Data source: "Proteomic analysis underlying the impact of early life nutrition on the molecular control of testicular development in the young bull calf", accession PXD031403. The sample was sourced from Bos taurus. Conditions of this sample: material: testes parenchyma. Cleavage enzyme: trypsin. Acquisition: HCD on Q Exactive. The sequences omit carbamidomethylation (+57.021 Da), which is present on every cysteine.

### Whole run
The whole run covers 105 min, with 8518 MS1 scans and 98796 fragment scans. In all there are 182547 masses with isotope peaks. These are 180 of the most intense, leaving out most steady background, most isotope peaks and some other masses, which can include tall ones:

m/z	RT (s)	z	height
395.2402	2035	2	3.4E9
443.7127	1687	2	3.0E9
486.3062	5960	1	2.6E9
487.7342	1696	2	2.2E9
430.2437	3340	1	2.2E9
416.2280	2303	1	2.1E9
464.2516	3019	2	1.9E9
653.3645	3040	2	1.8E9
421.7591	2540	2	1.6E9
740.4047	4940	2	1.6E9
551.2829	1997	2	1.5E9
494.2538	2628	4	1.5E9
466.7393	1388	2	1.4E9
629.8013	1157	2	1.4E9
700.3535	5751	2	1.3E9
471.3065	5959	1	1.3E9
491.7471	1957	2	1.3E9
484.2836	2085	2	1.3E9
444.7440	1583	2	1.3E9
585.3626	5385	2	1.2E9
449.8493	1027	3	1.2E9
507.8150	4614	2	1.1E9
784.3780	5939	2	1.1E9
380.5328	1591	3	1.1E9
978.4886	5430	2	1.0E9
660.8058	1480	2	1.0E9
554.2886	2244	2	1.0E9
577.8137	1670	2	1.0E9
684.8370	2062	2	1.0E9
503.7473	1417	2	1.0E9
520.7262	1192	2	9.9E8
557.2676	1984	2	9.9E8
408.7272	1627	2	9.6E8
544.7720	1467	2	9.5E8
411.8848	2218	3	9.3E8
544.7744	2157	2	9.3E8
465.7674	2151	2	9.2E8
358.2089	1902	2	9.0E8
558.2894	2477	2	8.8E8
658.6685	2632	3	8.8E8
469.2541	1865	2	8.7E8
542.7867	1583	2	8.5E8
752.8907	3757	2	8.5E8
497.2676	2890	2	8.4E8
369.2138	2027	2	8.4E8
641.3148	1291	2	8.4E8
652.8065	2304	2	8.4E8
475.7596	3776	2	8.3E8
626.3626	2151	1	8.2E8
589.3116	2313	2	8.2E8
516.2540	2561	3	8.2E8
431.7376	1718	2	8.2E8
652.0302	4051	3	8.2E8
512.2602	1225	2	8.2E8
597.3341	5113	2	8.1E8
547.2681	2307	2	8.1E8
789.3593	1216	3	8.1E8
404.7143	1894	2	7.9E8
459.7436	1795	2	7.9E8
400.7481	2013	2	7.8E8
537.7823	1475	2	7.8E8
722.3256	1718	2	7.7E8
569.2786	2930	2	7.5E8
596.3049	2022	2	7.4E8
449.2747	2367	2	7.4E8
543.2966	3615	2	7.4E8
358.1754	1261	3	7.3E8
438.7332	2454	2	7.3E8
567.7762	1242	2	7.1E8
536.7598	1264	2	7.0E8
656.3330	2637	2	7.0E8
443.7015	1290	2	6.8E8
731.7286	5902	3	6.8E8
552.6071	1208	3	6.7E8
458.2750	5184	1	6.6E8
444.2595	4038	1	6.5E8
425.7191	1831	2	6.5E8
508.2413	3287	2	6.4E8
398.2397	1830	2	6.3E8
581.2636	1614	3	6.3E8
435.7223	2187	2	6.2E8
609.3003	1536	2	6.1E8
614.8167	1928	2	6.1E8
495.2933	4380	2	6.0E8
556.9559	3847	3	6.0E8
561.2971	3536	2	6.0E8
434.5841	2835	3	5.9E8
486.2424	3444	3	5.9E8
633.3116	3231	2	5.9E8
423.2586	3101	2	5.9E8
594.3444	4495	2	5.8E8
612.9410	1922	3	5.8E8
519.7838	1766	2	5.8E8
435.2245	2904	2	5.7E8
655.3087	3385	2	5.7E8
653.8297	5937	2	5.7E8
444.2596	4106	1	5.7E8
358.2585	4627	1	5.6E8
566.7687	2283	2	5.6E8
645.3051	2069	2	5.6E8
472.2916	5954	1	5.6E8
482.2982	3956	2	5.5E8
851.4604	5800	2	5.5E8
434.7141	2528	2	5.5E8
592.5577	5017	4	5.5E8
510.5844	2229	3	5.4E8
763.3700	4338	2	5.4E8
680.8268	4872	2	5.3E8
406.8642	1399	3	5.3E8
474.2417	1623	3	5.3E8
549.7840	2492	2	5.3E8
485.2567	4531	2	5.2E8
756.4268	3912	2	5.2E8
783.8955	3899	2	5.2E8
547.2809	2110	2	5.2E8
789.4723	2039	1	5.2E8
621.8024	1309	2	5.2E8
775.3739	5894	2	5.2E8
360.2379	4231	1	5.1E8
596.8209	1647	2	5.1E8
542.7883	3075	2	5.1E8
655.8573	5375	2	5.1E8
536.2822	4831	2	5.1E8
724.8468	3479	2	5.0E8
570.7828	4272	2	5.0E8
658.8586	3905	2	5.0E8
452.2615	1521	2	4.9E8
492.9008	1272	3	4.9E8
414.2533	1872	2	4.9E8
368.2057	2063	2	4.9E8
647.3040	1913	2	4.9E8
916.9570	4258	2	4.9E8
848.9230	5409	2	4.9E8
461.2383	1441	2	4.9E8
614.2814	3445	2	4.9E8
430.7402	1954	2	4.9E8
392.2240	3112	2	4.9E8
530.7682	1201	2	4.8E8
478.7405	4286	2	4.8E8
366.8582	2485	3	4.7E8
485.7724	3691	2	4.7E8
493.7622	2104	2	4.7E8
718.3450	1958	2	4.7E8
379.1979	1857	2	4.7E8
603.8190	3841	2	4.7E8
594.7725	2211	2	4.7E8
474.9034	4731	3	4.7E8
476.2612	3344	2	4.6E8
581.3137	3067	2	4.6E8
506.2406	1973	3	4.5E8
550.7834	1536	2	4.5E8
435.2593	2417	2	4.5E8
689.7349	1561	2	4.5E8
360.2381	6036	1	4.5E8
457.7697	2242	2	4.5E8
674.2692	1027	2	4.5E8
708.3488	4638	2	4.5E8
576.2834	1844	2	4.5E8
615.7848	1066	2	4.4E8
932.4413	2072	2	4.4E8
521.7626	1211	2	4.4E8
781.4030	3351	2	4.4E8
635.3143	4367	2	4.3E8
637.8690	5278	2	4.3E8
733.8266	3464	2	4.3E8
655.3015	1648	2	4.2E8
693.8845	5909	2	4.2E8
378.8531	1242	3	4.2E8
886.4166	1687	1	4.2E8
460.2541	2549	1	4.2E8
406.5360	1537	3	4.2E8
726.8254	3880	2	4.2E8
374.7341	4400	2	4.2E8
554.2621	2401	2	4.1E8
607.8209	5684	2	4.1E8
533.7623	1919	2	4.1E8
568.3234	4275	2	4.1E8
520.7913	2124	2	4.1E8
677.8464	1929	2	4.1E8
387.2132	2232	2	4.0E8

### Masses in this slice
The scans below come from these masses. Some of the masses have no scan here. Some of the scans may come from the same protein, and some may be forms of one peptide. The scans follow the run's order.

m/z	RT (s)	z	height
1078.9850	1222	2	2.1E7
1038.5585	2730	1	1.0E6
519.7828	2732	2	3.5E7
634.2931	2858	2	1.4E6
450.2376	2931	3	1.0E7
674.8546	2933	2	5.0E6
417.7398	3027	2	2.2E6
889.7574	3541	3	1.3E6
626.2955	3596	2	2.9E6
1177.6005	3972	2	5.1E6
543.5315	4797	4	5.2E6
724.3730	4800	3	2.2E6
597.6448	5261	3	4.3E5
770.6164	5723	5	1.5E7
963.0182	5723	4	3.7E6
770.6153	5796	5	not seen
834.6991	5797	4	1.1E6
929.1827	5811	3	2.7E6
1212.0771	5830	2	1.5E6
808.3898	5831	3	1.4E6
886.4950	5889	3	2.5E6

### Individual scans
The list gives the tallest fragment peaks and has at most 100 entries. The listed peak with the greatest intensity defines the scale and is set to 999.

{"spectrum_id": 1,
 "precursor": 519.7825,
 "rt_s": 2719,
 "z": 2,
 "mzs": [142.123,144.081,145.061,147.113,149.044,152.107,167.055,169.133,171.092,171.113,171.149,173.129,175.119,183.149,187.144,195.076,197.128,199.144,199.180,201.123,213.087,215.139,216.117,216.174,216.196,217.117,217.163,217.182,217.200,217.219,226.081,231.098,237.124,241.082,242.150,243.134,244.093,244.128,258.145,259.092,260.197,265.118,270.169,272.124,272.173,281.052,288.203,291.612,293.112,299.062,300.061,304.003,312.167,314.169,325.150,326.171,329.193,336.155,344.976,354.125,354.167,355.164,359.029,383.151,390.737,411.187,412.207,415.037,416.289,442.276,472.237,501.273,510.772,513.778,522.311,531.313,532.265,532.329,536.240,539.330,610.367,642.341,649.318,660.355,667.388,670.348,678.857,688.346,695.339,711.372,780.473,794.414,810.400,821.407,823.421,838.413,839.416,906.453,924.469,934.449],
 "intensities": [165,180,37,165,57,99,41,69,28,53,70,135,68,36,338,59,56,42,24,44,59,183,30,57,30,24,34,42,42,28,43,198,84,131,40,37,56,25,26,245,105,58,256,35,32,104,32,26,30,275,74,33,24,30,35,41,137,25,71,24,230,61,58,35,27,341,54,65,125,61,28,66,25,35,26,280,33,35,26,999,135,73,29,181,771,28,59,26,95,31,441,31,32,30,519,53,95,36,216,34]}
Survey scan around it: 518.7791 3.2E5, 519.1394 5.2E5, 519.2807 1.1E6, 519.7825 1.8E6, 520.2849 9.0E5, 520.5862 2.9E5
Peak labels: 175.12 = y1 +R, 272.17 = y2 +P, 329.19 = y3 +G, 442.28 = y4 +L, 539.33 = y5 +P, 270.17 = y5++, 610.37 = y6 +A, 667.39 = y7 +G, 780.47 = y8 +L, 390.74 = y8++, 259.09 = b2 +EE, 312.17 = y3-NH3, 241.08 = b2-H2O, 354.17 = b3-H2O, 411.19 = b4-H2O, 231.10 = a2, 510.77 = prec-H2O++, 171.11 = internal LG, 215.14 = internal EL-CO, 242.15 = internal LGA, 243.13 = internal EL
Match: EELGAPLGPR
Estimated confidence: firm
Next best: nothing close

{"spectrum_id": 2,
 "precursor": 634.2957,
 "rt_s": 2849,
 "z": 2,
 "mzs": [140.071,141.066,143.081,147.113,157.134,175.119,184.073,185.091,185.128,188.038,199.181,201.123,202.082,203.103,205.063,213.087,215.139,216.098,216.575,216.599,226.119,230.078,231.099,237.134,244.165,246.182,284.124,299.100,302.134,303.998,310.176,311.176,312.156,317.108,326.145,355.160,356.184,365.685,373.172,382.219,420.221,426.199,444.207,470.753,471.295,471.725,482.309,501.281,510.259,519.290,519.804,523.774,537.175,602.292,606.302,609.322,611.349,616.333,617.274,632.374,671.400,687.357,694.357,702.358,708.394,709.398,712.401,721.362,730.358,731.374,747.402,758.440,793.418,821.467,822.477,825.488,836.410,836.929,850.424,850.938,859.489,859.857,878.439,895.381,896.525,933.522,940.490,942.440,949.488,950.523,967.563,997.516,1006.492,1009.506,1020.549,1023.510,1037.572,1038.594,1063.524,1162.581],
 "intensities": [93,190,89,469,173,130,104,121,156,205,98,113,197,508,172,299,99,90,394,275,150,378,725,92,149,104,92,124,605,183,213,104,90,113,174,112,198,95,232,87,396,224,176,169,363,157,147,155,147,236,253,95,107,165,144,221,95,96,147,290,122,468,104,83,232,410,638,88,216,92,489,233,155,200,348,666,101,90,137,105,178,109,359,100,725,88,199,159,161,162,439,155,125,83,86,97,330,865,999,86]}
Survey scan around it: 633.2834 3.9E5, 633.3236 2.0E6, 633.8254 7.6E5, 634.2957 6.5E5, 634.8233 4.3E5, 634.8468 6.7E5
Peak labels: 175.12 = y1 +R, 420.22 = y4 +SSA, 519.29 = y5 +V, 632.37 = y6 +L, 747.40 = y7 +D, 878.44 = y8 +M, 949.49 = y9 +A, 1006.49 = y10 +G, 1063.52 = y11 +G, 205.06 = b2 +GM[+15.9949], 501.28 = y5-H2O, 365.69 = y7-NH3++, 141.07 = b2-CH4SO, 326.15 = b5-CH4SO, 602.29 = prec-CH4SO++
Match: GM[+15.9949]GGAMDLVSSAR
Estimated confidence: firm
Next best: nothing close
Looks chimeric with: NDSQLVVEAYK, charge 2, m/z 633.32; its peaks: 147.11 = y1, 230.08 = b2, 310.18 = y2, 317.11 = b3, 510.26 = y4, 609.32 = y5, 708.39 = y6

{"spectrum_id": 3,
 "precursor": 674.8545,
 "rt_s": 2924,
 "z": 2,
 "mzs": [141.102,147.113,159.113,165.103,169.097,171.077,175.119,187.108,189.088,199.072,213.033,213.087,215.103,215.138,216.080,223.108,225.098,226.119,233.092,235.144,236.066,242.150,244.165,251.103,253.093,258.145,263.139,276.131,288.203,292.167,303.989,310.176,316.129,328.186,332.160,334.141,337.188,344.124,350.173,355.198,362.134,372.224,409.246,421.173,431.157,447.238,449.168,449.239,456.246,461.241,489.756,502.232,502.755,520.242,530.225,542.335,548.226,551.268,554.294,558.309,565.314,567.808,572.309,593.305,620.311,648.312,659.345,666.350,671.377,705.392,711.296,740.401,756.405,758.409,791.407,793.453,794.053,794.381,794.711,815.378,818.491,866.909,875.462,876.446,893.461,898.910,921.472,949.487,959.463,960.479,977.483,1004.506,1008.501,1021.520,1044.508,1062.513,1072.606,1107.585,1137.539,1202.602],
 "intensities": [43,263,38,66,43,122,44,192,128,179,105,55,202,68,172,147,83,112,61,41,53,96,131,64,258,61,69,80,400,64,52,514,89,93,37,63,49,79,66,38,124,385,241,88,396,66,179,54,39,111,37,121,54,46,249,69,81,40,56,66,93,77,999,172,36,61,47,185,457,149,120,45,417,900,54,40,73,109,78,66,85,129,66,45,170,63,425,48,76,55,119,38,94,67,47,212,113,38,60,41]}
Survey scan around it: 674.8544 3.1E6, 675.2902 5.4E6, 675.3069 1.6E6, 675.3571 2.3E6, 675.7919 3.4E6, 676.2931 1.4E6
Peak labels: 147.11 = y1 +K, 372.22 = y3 +PQ, 558.31 = y4 +W, 659.35 = y5 +T, 756.41 = y6 +P, 893.46 = y7 +H, 447.24 = y7++, 1021.52 = y8 +Q, 567.81 = y9++ +L, 215.10 = b2 +DV, 328.19 = b3 +L, 456.25 = b4 +Q, 593.31 = b5 +H, 791.41 = b7 +PT, 977.48 = b8 +W, 1202.60 = b10 +PQ, 258.15 = y2-NH3, 355.20 = y3-NH3, 875.46 = y7-H2O, 876.45 = y7-NH3, 1004.51 = y8-NH3, 502.76 = y8-NH3++, 310.18 = b3-H2O, 959.46 = b8-H2O, 187.11 = a2, 565.31 = a5, 949.49 = a8, 666.35 = prec-NH3++
Match: DVLQHPTWPQK
Estimated confidence: firm
Next best: nothing close

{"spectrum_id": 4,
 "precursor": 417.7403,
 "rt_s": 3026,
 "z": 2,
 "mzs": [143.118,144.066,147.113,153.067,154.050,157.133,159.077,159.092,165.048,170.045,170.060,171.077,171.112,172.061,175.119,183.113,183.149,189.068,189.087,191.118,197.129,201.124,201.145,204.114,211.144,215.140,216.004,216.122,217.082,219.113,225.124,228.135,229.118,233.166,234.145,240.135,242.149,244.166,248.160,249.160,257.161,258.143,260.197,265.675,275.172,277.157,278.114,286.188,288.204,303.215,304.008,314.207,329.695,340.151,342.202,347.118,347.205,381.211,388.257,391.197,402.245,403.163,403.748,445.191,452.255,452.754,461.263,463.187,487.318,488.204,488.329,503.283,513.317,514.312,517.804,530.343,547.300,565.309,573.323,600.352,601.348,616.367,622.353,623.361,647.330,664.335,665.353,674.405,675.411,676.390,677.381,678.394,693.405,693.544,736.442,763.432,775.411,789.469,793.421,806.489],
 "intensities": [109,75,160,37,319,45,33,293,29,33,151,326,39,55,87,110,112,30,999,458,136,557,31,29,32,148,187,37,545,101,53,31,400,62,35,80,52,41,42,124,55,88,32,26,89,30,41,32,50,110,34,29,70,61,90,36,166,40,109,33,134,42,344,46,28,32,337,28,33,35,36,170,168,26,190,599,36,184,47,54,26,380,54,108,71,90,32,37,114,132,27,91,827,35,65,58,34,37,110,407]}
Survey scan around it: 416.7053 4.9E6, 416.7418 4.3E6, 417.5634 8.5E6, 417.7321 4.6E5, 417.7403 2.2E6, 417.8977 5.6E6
Peak labels: 147.11 = y1 +K, 275.17 = y2 +Q, 388.26 = y3 +I, 503.28 = y4 +D, 616.37 = y5 +I, 763.43 = y6 +F, 219.11 = b2 +AF, 257.16 = y2-H2O, 258.14 = y2-NH3, 191.12 = a2
Match: AFIDIQK
Estimated confidence: good
Next best: nothing close

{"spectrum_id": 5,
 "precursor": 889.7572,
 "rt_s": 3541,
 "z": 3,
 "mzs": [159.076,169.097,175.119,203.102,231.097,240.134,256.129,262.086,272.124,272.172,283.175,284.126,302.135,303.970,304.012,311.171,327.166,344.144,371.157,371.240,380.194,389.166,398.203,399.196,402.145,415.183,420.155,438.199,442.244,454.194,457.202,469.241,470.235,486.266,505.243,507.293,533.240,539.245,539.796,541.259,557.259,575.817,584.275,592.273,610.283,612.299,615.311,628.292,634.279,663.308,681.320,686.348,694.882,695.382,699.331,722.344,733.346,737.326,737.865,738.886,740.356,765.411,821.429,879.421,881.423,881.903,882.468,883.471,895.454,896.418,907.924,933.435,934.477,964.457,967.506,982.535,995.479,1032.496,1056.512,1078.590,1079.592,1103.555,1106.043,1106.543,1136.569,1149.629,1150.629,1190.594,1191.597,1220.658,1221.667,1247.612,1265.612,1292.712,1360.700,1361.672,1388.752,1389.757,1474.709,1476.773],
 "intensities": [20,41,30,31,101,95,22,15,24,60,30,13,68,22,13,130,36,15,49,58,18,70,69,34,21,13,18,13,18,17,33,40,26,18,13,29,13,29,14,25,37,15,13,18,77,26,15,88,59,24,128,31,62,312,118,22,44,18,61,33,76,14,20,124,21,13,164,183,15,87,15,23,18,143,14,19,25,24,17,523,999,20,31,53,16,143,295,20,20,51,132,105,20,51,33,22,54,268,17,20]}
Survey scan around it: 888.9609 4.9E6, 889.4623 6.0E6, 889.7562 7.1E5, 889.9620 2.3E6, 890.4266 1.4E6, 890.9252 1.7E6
Peak labels: 175.12 = y1 +R, 634.28 = y5, 733.35 = y6 +V, 896.42 = y7 +Y, 995.48 = y8 +V, 1191.60 = y10 +PV, 1361.67 = y12 +P[+15.9949]G, 1474.71 = y13 +P[+15.9949], 737.87 = y13++, 879.42 = y16++ +P[+15.9949]P[+15.9949]G, 907.92 = y17++ +G, 964.46 = y18++ +P[+15.9949], 1106.04 = y21++ +P[+15.9949]GL, 272.12 = b3 +DGV, 457.20 = b5 +GQ, 740.36 = b8 +P[+15.9949]GL, 722.34 = b8-H2O, 1106.54 = y21++ iso1
Match: DGVGQP[+15.9949]GLP[+15.9949]GP[+15.9949]P[+15.9949]GP[+15.9949]P[+15.9949]GPVVYVSEQDR
Estimated confidence: speculative
Next best: nothing close

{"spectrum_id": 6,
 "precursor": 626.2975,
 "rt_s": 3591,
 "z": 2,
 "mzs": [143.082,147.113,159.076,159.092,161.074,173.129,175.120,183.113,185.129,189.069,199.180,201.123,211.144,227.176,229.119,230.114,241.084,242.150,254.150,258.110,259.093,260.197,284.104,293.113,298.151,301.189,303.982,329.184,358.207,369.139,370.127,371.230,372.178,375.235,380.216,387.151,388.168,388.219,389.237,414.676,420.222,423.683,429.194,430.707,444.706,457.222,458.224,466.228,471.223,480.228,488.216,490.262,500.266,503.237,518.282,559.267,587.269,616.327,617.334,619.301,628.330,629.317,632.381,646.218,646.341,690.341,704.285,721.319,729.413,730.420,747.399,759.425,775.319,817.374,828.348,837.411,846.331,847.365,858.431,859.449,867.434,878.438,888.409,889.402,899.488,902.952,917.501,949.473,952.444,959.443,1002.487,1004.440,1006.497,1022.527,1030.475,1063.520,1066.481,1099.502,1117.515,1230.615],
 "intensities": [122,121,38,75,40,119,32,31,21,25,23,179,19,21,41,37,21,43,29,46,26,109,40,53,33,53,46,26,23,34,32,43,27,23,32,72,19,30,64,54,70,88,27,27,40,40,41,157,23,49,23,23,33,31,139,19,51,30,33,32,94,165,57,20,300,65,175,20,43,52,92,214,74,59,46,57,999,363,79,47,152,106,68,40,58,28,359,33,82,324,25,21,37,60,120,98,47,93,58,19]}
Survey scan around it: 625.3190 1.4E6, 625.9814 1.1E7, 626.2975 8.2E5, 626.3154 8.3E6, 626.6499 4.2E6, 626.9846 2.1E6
Compared with scan 2, the neutral mass is about 16.00 Da lighter. Recurring here: that scan's y1, y4, y7, y8, y9, y10 and y11. Shifted by that mass: that scan's b2 to 189.07.
Peak labels: 175.12 = y1 +R, 420.22 = y4 +SSA, 747.40 = y7 +DLV, 878.44 = y8 +M, 949.47 = y9 +A, 1006.50 = y10 +G, 1063.52 = y11 +G, 189.07 = b2 +GM, 161.07 = a2
Match: GMGGAMDLVSSAR
Estimated confidence: good
Next best: nothing close
Looks chimeric with: AASERDTDIASLQEELK, charge 3, m/z 625.98; its peaks: 143.08 = b2, 147.11 = y1, 230.11 = b3, 260.20 = y2, 389.24 = y3, 518.28 = y4, 646.34 = y5, 759.43 = y6, 959.44 = b9, 1030.48 = b10, 1117.52 = b11

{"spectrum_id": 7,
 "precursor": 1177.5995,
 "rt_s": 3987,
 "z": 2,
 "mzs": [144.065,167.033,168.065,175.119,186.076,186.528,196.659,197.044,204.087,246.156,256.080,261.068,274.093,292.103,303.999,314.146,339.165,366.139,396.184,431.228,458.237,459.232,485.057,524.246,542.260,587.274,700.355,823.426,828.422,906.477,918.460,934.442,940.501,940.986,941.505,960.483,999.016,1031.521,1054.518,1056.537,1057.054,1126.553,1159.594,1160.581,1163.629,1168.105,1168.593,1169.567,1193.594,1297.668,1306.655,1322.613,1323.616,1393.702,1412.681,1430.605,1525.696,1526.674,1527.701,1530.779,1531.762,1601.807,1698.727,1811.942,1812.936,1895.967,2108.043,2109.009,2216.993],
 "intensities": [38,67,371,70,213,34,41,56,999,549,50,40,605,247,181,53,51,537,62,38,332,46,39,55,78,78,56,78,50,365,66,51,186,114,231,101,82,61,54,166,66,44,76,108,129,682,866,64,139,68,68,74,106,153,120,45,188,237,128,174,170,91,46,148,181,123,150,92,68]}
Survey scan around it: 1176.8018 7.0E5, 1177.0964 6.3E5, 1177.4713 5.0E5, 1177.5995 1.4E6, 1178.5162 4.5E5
Peak labels: 175.12 = y1 +R, 246.16 = y2 +A, 458.24 = y4 +PD, 587.27 = y5 +E, 700.36 = y6 +L, 828.42 = y7 +Q, 941.51 = y8 +L, 1056.54 = y9 +D, 1193.59 = y10 +H, 1393.70 = y12 +SL, 1530.78 = y13 +H, 1601.81 = y14 +A, 1811.94 = y16 +PL, 906.48 = y16++, 999.02 = y18++ +GQ, 542.26 = b5, 823.43 = b8 +PLA, 960.48 = b9 +H, 1297.67 = b12 +SLH, 1412.68 = b13 +D, 1895.97 = b17, 2108.04 = b19 +PD, 1054.52 = b19++, 339.17 = b3-H2O, 396.18 = b4-H2O, 524.25 = b5-H2O, 1168.11 = prec-H2O++, 1168.59 = prec-NH3++, 314.15 = internal QGQ, 1812.94 = y16 iso1
Match: EVQGQPLAHSLHDLQLEPDAR with an M+1 precursor
Estimated confidence: firm
Next best: nothing close

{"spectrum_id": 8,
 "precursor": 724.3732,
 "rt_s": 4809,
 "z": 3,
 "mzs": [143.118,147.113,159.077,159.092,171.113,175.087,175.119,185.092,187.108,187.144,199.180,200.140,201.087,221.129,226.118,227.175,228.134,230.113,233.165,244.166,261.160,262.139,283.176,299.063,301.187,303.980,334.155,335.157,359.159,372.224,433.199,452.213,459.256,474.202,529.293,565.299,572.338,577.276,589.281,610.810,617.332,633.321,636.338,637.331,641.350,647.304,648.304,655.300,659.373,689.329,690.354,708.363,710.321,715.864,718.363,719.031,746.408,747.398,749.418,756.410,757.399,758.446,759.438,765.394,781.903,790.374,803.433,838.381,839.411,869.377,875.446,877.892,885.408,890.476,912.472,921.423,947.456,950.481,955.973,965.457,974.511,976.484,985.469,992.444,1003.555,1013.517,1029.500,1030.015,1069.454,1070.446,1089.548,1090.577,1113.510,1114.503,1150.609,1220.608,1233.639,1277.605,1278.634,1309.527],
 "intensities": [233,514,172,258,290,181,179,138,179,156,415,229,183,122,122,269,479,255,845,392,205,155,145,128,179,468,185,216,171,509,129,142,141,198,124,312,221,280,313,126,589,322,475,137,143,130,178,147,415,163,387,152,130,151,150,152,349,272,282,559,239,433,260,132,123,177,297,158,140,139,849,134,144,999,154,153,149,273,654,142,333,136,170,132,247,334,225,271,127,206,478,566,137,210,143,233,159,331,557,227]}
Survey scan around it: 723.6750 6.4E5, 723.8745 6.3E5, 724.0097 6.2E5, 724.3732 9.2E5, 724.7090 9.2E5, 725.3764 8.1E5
Against scan 3, this peptide measures about 822.40 Da heavier. Recurring here: that scan's y1, y3 and y6. Shifted by that mass: scan 3's b3 to 1150.61 (b10 here), b4 to 1278.63 (b11 here).
Peak labels: 147.11 = y1 +K, 372.22 = y3 +PQ, 756.41 = y6 +PTW, 617.33 = y10++, 912.47 = y15++, 955.97 = y16++ +S, 1029.50 = y17++ +F, 261.16 = b2 +IF, 1150.61 = b10, 1278.63 = b11 +Q, 708.36 = b12++ +H, 641.35 = y5-H2O, 875.45 = y7-H2O, 947.46 = y16-NH3++, 921.42 = b8-NH3, 233.17 = a2, 718.36 = prec-H2O+++, 159.09 = imm W
Match: IFSFDGRDVLQHPTWPQK
Estimated confidence: firm
Next best: nothing close
Looks chimeric with: VAGMDVELTVEER, charge 2, m/z 724.36; its peaks: 171.11 = b2, 175.12 = y1, 228.13 = b3, 474.20 = b5, 633.32 = y5, 746.41 = y6, 974.51 = y8, 1089.55 = y9, 1277.61 = y11

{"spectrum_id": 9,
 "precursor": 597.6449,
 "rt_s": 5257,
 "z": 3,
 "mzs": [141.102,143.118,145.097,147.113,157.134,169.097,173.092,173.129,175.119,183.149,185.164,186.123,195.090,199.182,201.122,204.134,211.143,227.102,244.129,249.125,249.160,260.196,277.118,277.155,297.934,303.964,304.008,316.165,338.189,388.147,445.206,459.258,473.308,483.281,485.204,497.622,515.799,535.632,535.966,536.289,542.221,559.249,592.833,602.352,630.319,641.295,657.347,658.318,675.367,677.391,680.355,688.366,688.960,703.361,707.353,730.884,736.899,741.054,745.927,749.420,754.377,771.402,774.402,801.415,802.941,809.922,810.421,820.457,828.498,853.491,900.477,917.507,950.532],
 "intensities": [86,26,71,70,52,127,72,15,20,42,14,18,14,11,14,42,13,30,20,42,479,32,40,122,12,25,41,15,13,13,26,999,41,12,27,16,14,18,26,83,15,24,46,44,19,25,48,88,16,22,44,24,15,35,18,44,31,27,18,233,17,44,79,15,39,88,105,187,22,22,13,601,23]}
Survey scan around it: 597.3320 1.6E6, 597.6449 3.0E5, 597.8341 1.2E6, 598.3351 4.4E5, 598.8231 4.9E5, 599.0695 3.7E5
Peak labels: 175.12 = y1 +R, 675.37 = y5, 338.19 = y5++, 536.29 = y9++, 592.83 = y10++ +L, 657.35 = y11++ +E, 730.88 = y12++ +F, 774.40 = y13++ +S, 809.92 = y14++ +A, 173.09 = b2 +TA, 244.13 = b3 +A, 801.42 = y14-NH3++, 145.10 = a2, 810.42 = y14++ iso1
Match: TAASFELPALDGRWTR
Estimated confidence: good
Next best: nothing close
Looks chimeric with: YLPAFENVLK, charge 2, m/z 597.33; its peaks: 147.11 = y1, 260.20 = y2, 277.16 = b2, 473.31 = y4, 602.35 = y5, 749.42 = y6, 820.46 = y7, 917.51 = y8

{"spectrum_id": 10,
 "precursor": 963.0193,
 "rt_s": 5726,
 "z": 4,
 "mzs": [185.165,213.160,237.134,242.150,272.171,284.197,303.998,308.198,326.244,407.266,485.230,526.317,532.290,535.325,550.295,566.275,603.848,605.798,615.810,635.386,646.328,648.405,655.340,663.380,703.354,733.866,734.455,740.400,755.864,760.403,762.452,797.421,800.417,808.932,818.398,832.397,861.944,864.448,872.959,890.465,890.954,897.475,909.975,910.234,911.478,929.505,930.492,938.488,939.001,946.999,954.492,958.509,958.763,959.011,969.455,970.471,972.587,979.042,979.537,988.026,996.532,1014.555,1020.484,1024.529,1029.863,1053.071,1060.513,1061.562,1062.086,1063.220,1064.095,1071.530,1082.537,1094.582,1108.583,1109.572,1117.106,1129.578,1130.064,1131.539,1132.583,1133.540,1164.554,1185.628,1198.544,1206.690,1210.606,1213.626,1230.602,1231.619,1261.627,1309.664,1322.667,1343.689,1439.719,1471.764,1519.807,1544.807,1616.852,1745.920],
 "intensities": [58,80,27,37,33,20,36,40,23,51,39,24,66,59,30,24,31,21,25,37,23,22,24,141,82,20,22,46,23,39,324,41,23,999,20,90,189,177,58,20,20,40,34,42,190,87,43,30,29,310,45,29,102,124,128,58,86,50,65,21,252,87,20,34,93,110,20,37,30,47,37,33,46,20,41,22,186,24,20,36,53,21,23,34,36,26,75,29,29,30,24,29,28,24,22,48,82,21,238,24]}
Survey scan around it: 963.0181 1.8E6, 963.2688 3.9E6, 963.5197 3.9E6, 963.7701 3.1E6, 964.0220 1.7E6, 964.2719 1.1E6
Peak labels: 272.17 = y2 +PR, 532.29 = y4 +PY, 646.33 = y5 +N, 703.35 = y6 +G, 832.40 = y7 +E, 969.46 = y8 +H, 485.23 = y8++, 1082.54 = y9 +L, 1210.61 = y10 +Q, 605.80 = y10++, 1309.66 = y11 +V, 655.34 = y11++, 1519.81 = y13 +PL, 760.40 = y13++, 1616.85 = y14 +P, 808.93 = y14++, 872.96 = y15++ +Q, 929.51 = y16++ +L, 979.04 = y17++ +V, 1014.56 = y18++ +A, 1064.10 = y19++ +V, 1185.63 = y21++ +NE, 1029.86 = y28+++, 1108.58 = y30+++ +HV, 909.98 = y33++++ +LEA, 213.16 = b2 +VL, 326.24 = b3 +L, 526.32 = b5 +EA, 663.38 = b6 +H, 762.45 = b7 +V, 972.59 = b9 +PL, 535.33 = b10++ +P, 1206.69 = b11 +H, 603.85 = b11++, 740.40 = b14++ +GTD, 797.42 = b15++ +N, 861.94 = b16++ +E, 911.48 = b17++ +V, 947.00 = b18++ +A, 996.53 = b19++ +V, 1053.07 = b20++ +L, 1117.11 = b21++ +Q, 800.42 = y14-NH3++, 864.45 = y15-NH3++, 938.49 = b18-NH3++, 988.03 = b19-NH3++, 185.17 = a2, 635.39 = a6, 734.46 = a7, 958.51 = prec-H2O++++, 958.76 = prec-NH3++++, 237.13 = internal HV, 242.15 = internal LQ, 284.20 = internal AVL, 308.20 = internal PLP, 407.27 = internal VPLP, 648.41 = internal PPLVQL, 910.23 = y33++++ iso1, 959.01 = prec-NH3++++ iso1, 979.54 = y17++ iso1
Match: VLLEAHVPLPHGTDNEVAVLQPPLVQLHEGNPYPR
Estimated confidence: firm
Next best: nothing close

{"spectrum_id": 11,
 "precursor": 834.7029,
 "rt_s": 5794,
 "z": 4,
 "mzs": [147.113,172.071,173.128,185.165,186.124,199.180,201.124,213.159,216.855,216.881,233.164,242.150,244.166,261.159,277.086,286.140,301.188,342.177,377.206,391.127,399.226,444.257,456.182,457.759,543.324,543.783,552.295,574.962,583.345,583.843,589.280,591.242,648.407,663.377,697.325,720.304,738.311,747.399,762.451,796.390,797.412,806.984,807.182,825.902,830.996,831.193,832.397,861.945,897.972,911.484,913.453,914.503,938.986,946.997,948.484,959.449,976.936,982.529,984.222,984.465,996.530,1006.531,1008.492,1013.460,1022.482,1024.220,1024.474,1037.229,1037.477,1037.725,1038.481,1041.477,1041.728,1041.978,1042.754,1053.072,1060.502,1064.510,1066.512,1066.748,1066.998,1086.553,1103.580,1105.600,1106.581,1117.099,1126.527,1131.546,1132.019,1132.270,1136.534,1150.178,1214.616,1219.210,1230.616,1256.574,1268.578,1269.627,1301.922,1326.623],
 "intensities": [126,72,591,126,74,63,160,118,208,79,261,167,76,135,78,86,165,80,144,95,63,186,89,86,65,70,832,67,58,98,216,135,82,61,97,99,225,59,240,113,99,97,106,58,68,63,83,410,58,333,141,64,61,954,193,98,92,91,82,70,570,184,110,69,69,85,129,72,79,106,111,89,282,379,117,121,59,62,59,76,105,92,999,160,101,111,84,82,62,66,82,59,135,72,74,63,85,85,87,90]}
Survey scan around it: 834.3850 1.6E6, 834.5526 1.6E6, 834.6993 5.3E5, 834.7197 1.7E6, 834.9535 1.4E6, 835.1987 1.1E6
Relative to scan 10, the neutral mass is about 513.27 Da lighter. The peaks in common include that scan's b7, b15++, b16++, b17++, b18++, b19++, b20++ and b21++. Moved by the same mass: scan 10's y8 to 456.18 (y4 here), y10 to 697.33 (y6 here), y11 to 796.39 (y7 here), y13 to 1006.53 (y9 here), y14 to 1103.58 (y10 here).
Peak labels: 456.18 = y4, 697.33 = y6 +QL, 796.39 = y7 +V, 1006.53 = y9 +PL, 1103.58 = y10 +P, 552.30 = y10++, 213.16 = b2 +VL, 663.38 = b6, 762.45 = b7 +V, 797.41 = b15++, 861.95 = b16++ +E, 574.96 = b16+++, 911.48 = b17++ +V, 947.00 = b18++ +A, 996.53 = b19++ +V, 1053.07 = b20++ +L, 1117.10 = b21++ +Q, 172.07 = y2-H2O, 1086.55 = y10-NH3, 543.78 = y10-NH3++, 1214.62 = y11-NH3, 1230.62 = y23-NH3++, 185.17 = a2, 242.15 = internal LQ, 399.23 = internal EVAV, 648.41 = internal PPLVQL
Match: VLLEAHVPLPHGTDNEVAVLQPPLVQLHEGN
Estimated confidence: good
Next best: nothing close

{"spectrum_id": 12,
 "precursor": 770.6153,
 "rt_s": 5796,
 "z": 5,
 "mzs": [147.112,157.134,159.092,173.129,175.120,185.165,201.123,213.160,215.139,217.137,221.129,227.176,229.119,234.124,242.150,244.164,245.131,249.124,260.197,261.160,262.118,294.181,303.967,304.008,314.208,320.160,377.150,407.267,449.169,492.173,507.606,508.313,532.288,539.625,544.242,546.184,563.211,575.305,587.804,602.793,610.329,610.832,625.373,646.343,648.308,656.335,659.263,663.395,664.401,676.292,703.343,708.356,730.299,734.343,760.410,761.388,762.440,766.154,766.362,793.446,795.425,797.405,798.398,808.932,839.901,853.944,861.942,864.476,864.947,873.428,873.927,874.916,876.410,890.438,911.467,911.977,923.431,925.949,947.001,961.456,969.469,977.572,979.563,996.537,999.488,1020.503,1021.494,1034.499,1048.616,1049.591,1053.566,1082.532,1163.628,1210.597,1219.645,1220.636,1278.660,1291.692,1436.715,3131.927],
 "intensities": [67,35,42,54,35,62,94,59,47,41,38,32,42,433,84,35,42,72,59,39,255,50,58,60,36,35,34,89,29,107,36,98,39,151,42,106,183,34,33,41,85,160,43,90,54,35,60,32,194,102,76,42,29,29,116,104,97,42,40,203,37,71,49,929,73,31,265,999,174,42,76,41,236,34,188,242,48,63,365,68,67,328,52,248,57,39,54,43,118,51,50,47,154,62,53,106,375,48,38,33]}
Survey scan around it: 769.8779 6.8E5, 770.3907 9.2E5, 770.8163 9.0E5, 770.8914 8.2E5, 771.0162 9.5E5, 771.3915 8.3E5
The same neutral mass as scan 10, in a different charge state. The peaks in common include that scan's y4, y5, y6, y8, y9, y10, y13++ and y14++.
Peak labels: 175.12 = y1 +R, 532.29 = y4 +PYP, 646.34 = y5 +N, 703.34 = y6 +G, 969.47 = y8 +HE, 1082.53 = y9 +L, 1210.60 = y10 +Q, 760.41 = y13++ +PLV, 808.93 = y14++ +P, 539.63 = y14+++, 213.16 = b2 +VL, 663.40 = b6, 762.44 = b7 +V, 861.94 = b16++, 911.47 = b17++ +V, 947.00 = b18++ +A, 996.54 = b19++ +V, 1049.59 = b29+++, 508.31 = b5-H2O, 185.17 = a2, 407.27 = internal VPLP
Match: VLLEAHVPLPHGTDNEVAVLQPPLVQLHEGNPYPR
Estimated confidence: good
Next best: nothing close

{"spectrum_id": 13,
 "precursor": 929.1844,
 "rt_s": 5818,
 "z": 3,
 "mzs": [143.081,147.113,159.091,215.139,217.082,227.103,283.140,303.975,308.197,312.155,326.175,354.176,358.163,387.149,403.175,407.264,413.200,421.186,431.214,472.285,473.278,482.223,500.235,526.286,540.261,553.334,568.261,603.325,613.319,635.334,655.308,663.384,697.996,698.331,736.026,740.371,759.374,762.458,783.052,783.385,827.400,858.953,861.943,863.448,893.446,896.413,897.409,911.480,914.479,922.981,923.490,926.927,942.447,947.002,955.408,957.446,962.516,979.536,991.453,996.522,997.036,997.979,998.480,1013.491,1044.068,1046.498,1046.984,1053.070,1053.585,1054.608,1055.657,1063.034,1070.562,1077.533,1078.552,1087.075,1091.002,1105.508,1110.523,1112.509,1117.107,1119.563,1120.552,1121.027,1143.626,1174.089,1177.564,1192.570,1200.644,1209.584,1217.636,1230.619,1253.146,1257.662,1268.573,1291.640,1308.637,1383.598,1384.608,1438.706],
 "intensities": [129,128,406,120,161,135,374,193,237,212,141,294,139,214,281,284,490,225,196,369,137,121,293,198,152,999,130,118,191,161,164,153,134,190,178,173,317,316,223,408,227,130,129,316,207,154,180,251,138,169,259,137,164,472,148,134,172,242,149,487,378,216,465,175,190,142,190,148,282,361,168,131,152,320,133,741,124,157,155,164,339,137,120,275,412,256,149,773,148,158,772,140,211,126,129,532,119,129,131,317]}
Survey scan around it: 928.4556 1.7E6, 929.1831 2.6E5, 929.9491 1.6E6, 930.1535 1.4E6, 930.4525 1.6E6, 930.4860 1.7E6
Against scan 11, this peptide measures about 550.25 Da lighter. Recurring here: scan 11's b6, b7, b16++, b17++, b18++, b19++, b20++ and b21++. Shifted by that mass: scan 11's y10 to 553.33 (y5 here).
Peak labels: 553.33 = y5, 858.95 = y16++, 663.38 = b6, 762.46 = b7 +V, 861.94 = b16++, 911.48 = b17++ +V, 947.00 = b18++ +A, 996.52 = b19++ +V, 1053.07 = b20++ +L, 1117.11 = b21++ +Q, 1053.59 = y20-NH3++, 1044.07 = b20-H2O++
Match: VLLEAHVPLPHGTDNEVAVLQPPLVQ
Estimated confidence: good
Next best: nothing close

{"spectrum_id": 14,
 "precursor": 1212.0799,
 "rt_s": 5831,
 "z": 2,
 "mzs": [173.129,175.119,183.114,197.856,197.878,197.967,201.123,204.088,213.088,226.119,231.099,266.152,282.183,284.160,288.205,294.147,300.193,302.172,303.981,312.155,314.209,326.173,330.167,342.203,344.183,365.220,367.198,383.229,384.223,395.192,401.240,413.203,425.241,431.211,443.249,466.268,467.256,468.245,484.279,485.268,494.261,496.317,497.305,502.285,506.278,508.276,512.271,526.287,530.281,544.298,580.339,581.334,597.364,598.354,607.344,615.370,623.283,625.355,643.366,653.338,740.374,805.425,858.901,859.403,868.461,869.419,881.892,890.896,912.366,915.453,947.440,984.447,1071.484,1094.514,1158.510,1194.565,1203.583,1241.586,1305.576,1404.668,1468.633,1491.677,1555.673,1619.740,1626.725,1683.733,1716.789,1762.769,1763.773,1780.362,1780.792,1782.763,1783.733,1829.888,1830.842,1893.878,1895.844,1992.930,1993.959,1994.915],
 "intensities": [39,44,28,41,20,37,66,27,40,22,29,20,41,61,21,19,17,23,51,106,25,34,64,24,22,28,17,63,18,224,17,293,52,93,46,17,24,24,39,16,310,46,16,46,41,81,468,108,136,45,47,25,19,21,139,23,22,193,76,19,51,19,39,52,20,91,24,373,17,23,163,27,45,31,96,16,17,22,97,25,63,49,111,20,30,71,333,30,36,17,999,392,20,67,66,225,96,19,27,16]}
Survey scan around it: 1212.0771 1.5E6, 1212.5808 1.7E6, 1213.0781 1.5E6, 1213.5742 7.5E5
Peak labels: 175.12 = y1 +R, 288.21 = y2 +I, 506.28 = y4 +AM[+15.9949], 653.34 = y5 +F, 740.37 = y6 +S, 869.42 = y7 +E, 984.45 = y8 +D, 1071.48 = y9 +S, 1158.51 = y10 +S, 1305.58 = y11 +F, 1468.63 = y12 +Y, 1555.67 = y13 +S, 1626.73 = y14 +A, 1683.73 = y15 +G, 1780.79 = y16 +P, 890.90 = y16++, 1893.88 = y17 +L, 947.44 = y17++, 1992.93 = y18 +V, 231.10 = b2 +ET, 330.17 = b3 +V, 431.21 = b4 +T, 530.28 = b5 +V, 643.37 = b6 +L, 868.46 = b9 +PGA, 805.43 = y7-CH4SO, 1094.51 = y10-CH4SO, 1241.59 = y11-CH4SO, 1491.68 = y13-CH4SO, 1619.74 = y15-CH4SO, 1716.79 = y16-CH4SO, 1762.77 = y16-H2O, 1763.77 = y16-NH3, 858.90 = y16-CH4SO++, 881.89 = y16-H2O++, 213.09 = b2-H2O, 312.16 = b3-H2O, 413.20 = b4-H2O, 512.27 = b5-H2O, 625.36 = b6-H2O, 302.17 = a3, 502.29 = a5, 615.37 = a6, 1203.58 = prec-NH3++, 173.13 = internal TV-CO, 183.11 = internal TV-H2O, 201.12 = internal TV, 226.12 = internal PGA, 282.18 = internal VTV-H2O, 300.19 = internal VTV, 314.21 = internal TVL, 401.24 = internal TVTV, 623.28 = internal PGASYF, 859.40 = y16-CH4SO++ iso1
Match: ETVTVLPGASYFSSDESFAM[+15.9949]IR
Estimated confidence: firm
Next best: nothing close

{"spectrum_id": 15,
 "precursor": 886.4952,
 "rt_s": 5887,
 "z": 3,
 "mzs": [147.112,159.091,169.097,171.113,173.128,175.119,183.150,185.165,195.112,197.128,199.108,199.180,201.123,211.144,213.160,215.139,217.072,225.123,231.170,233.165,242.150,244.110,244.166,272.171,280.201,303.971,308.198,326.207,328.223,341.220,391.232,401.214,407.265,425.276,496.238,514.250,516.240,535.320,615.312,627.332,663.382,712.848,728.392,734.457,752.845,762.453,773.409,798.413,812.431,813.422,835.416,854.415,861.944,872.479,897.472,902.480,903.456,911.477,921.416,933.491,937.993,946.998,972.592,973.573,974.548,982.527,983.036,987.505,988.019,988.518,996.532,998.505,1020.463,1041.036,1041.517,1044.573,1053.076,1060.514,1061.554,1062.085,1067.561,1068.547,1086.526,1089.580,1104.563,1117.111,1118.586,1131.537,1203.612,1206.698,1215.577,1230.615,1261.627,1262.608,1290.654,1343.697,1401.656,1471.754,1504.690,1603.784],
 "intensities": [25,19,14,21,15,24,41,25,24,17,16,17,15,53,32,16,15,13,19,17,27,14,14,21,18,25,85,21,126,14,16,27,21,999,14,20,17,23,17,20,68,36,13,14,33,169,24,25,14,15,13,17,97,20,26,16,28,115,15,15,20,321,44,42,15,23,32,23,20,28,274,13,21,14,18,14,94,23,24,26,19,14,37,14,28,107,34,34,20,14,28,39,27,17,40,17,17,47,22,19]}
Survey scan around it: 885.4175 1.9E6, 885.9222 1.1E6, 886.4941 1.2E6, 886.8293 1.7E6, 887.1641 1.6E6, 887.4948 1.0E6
Against scan 13, this peptide measures about 128.07 Da lighter. Recurring here: scan 13's b6, b7, b16++, b17++, b18++, b19++, b20++ and b21++. Shifted by that mass: scan 13's y5 to 425.28 (y4 here).
Peak labels: 231.17 = y2 +LV, 328.22 = y3 +P, 425.28 = y4 +P, 213.16 = b2 +VL, 663.38 = b6, 762.45 = b7 +V, 972.59 = b9 +PL, 535.32 = b10++ +P, 1206.70 = b11 +H, 861.94 = b16++, 911.48 = b17++ +V, 947.00 = b18++ +A, 996.53 = b19++ +V, 1053.08 = b20++ +L, 1117.11 = b21++ +Q, 407.27 = y4-H2O, 902.48 = b17-H2O++, 937.99 = b18-H2O++, 988.02 = b19-NH3++, 185.17 = a2, 734.46 = a7, 171.11 = internal VA, 183.15 = internal PL-CO, 195.11 = internal PP, 197.13 = internal VP, 211.14 = internal PL, 242.15 = internal LQ, 308.20 = internal PLP, 341.22 = internal VLQ, 988.52 = b19-NH3++ iso1
Match: VLLEAHVPLPHGTDNEVAVLQPPLV
Estimated confidence: firm
Next best: nothing close

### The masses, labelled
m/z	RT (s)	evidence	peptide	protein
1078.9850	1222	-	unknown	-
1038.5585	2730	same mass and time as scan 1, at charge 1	EELGAPLGPR	COL18A1
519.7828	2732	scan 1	EELGAPLGPR	COL18A1
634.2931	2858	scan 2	GM[+15.9949]GGAMDLVSSAR	OXCT1
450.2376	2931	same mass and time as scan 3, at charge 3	DVLQHPTWPQK	COL18A1
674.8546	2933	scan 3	DVLQHPTWPQK	COL18A1
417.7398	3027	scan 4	AFIDIQK	RBIS
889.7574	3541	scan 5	DGVGQP[+15.9949]GLP[+15.9949]GP[+15.9949]P[+15.9949]GP[+15.9949]P[+15.9949]GPVVYVSEQDR (only a guess)	COL18A1, if the peptide is right
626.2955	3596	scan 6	GMGGAMDLVSSAR	OXCT1
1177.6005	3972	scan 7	EVQGQPLAHSLHDLQLEPDAR with an M+1 precursor	COL18A1
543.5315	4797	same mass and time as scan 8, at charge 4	IFSFDGRDVLQHPTWPQK	COL18A1
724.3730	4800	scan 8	IFSFDGRDVLQHPTWPQK	COL18A1
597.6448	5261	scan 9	TAASFELPALDGRWTR	COL18A1
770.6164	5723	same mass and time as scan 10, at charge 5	VLLEAHVPLPHGTDNEVAVLQPPLVQLHEGNPYPR	COL18A1
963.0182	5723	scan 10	VLLEAHVPLPHGTDNEVAVLQPPLVQLHEGNPYPR	COL18A1
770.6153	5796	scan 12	VLLEAHVPLPHGTDNEVAVLQPPLVQLHEGNPYPR	COL18A1
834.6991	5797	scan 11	VLLEAHVPLPHGTDNEVAVLQPPLVQLHEGN	COL18A1
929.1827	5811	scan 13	VLLEAHVPLPHGTDNEVAVLQPPLVQ	COL18A1
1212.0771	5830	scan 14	ETVTVLPGASYFSSDESFAM[+15.9949]IR	OXCT1
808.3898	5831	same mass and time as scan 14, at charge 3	ETVTVLPGASYFSSDESFAM[+15.9949]IR	OXCT1
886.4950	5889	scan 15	VLLEAHVPLPHGTDNEVAVLQPPLV	COL18A1

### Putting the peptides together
- Scans 1, 3, 7, 8, 9, 10, 11, 12, 13 and 15: 9 peptides of Collagen type XVIII alpha 1 chain (COL18A1, F1N6W9). These scans cover residues 582-597, 615-635, 698-707, 1492-1526 and 1677-1694 of its 1761 residues. Scan 5 may belong here too.
- Scans 2, 6 and 14: 2 peptides of Succinyl-CoA:3-ketoacid-coenzyme A transferase (OXCT1, A0A3Q1LIX4). These scans cover residues 369-390 and 422-434 of its 523 residues.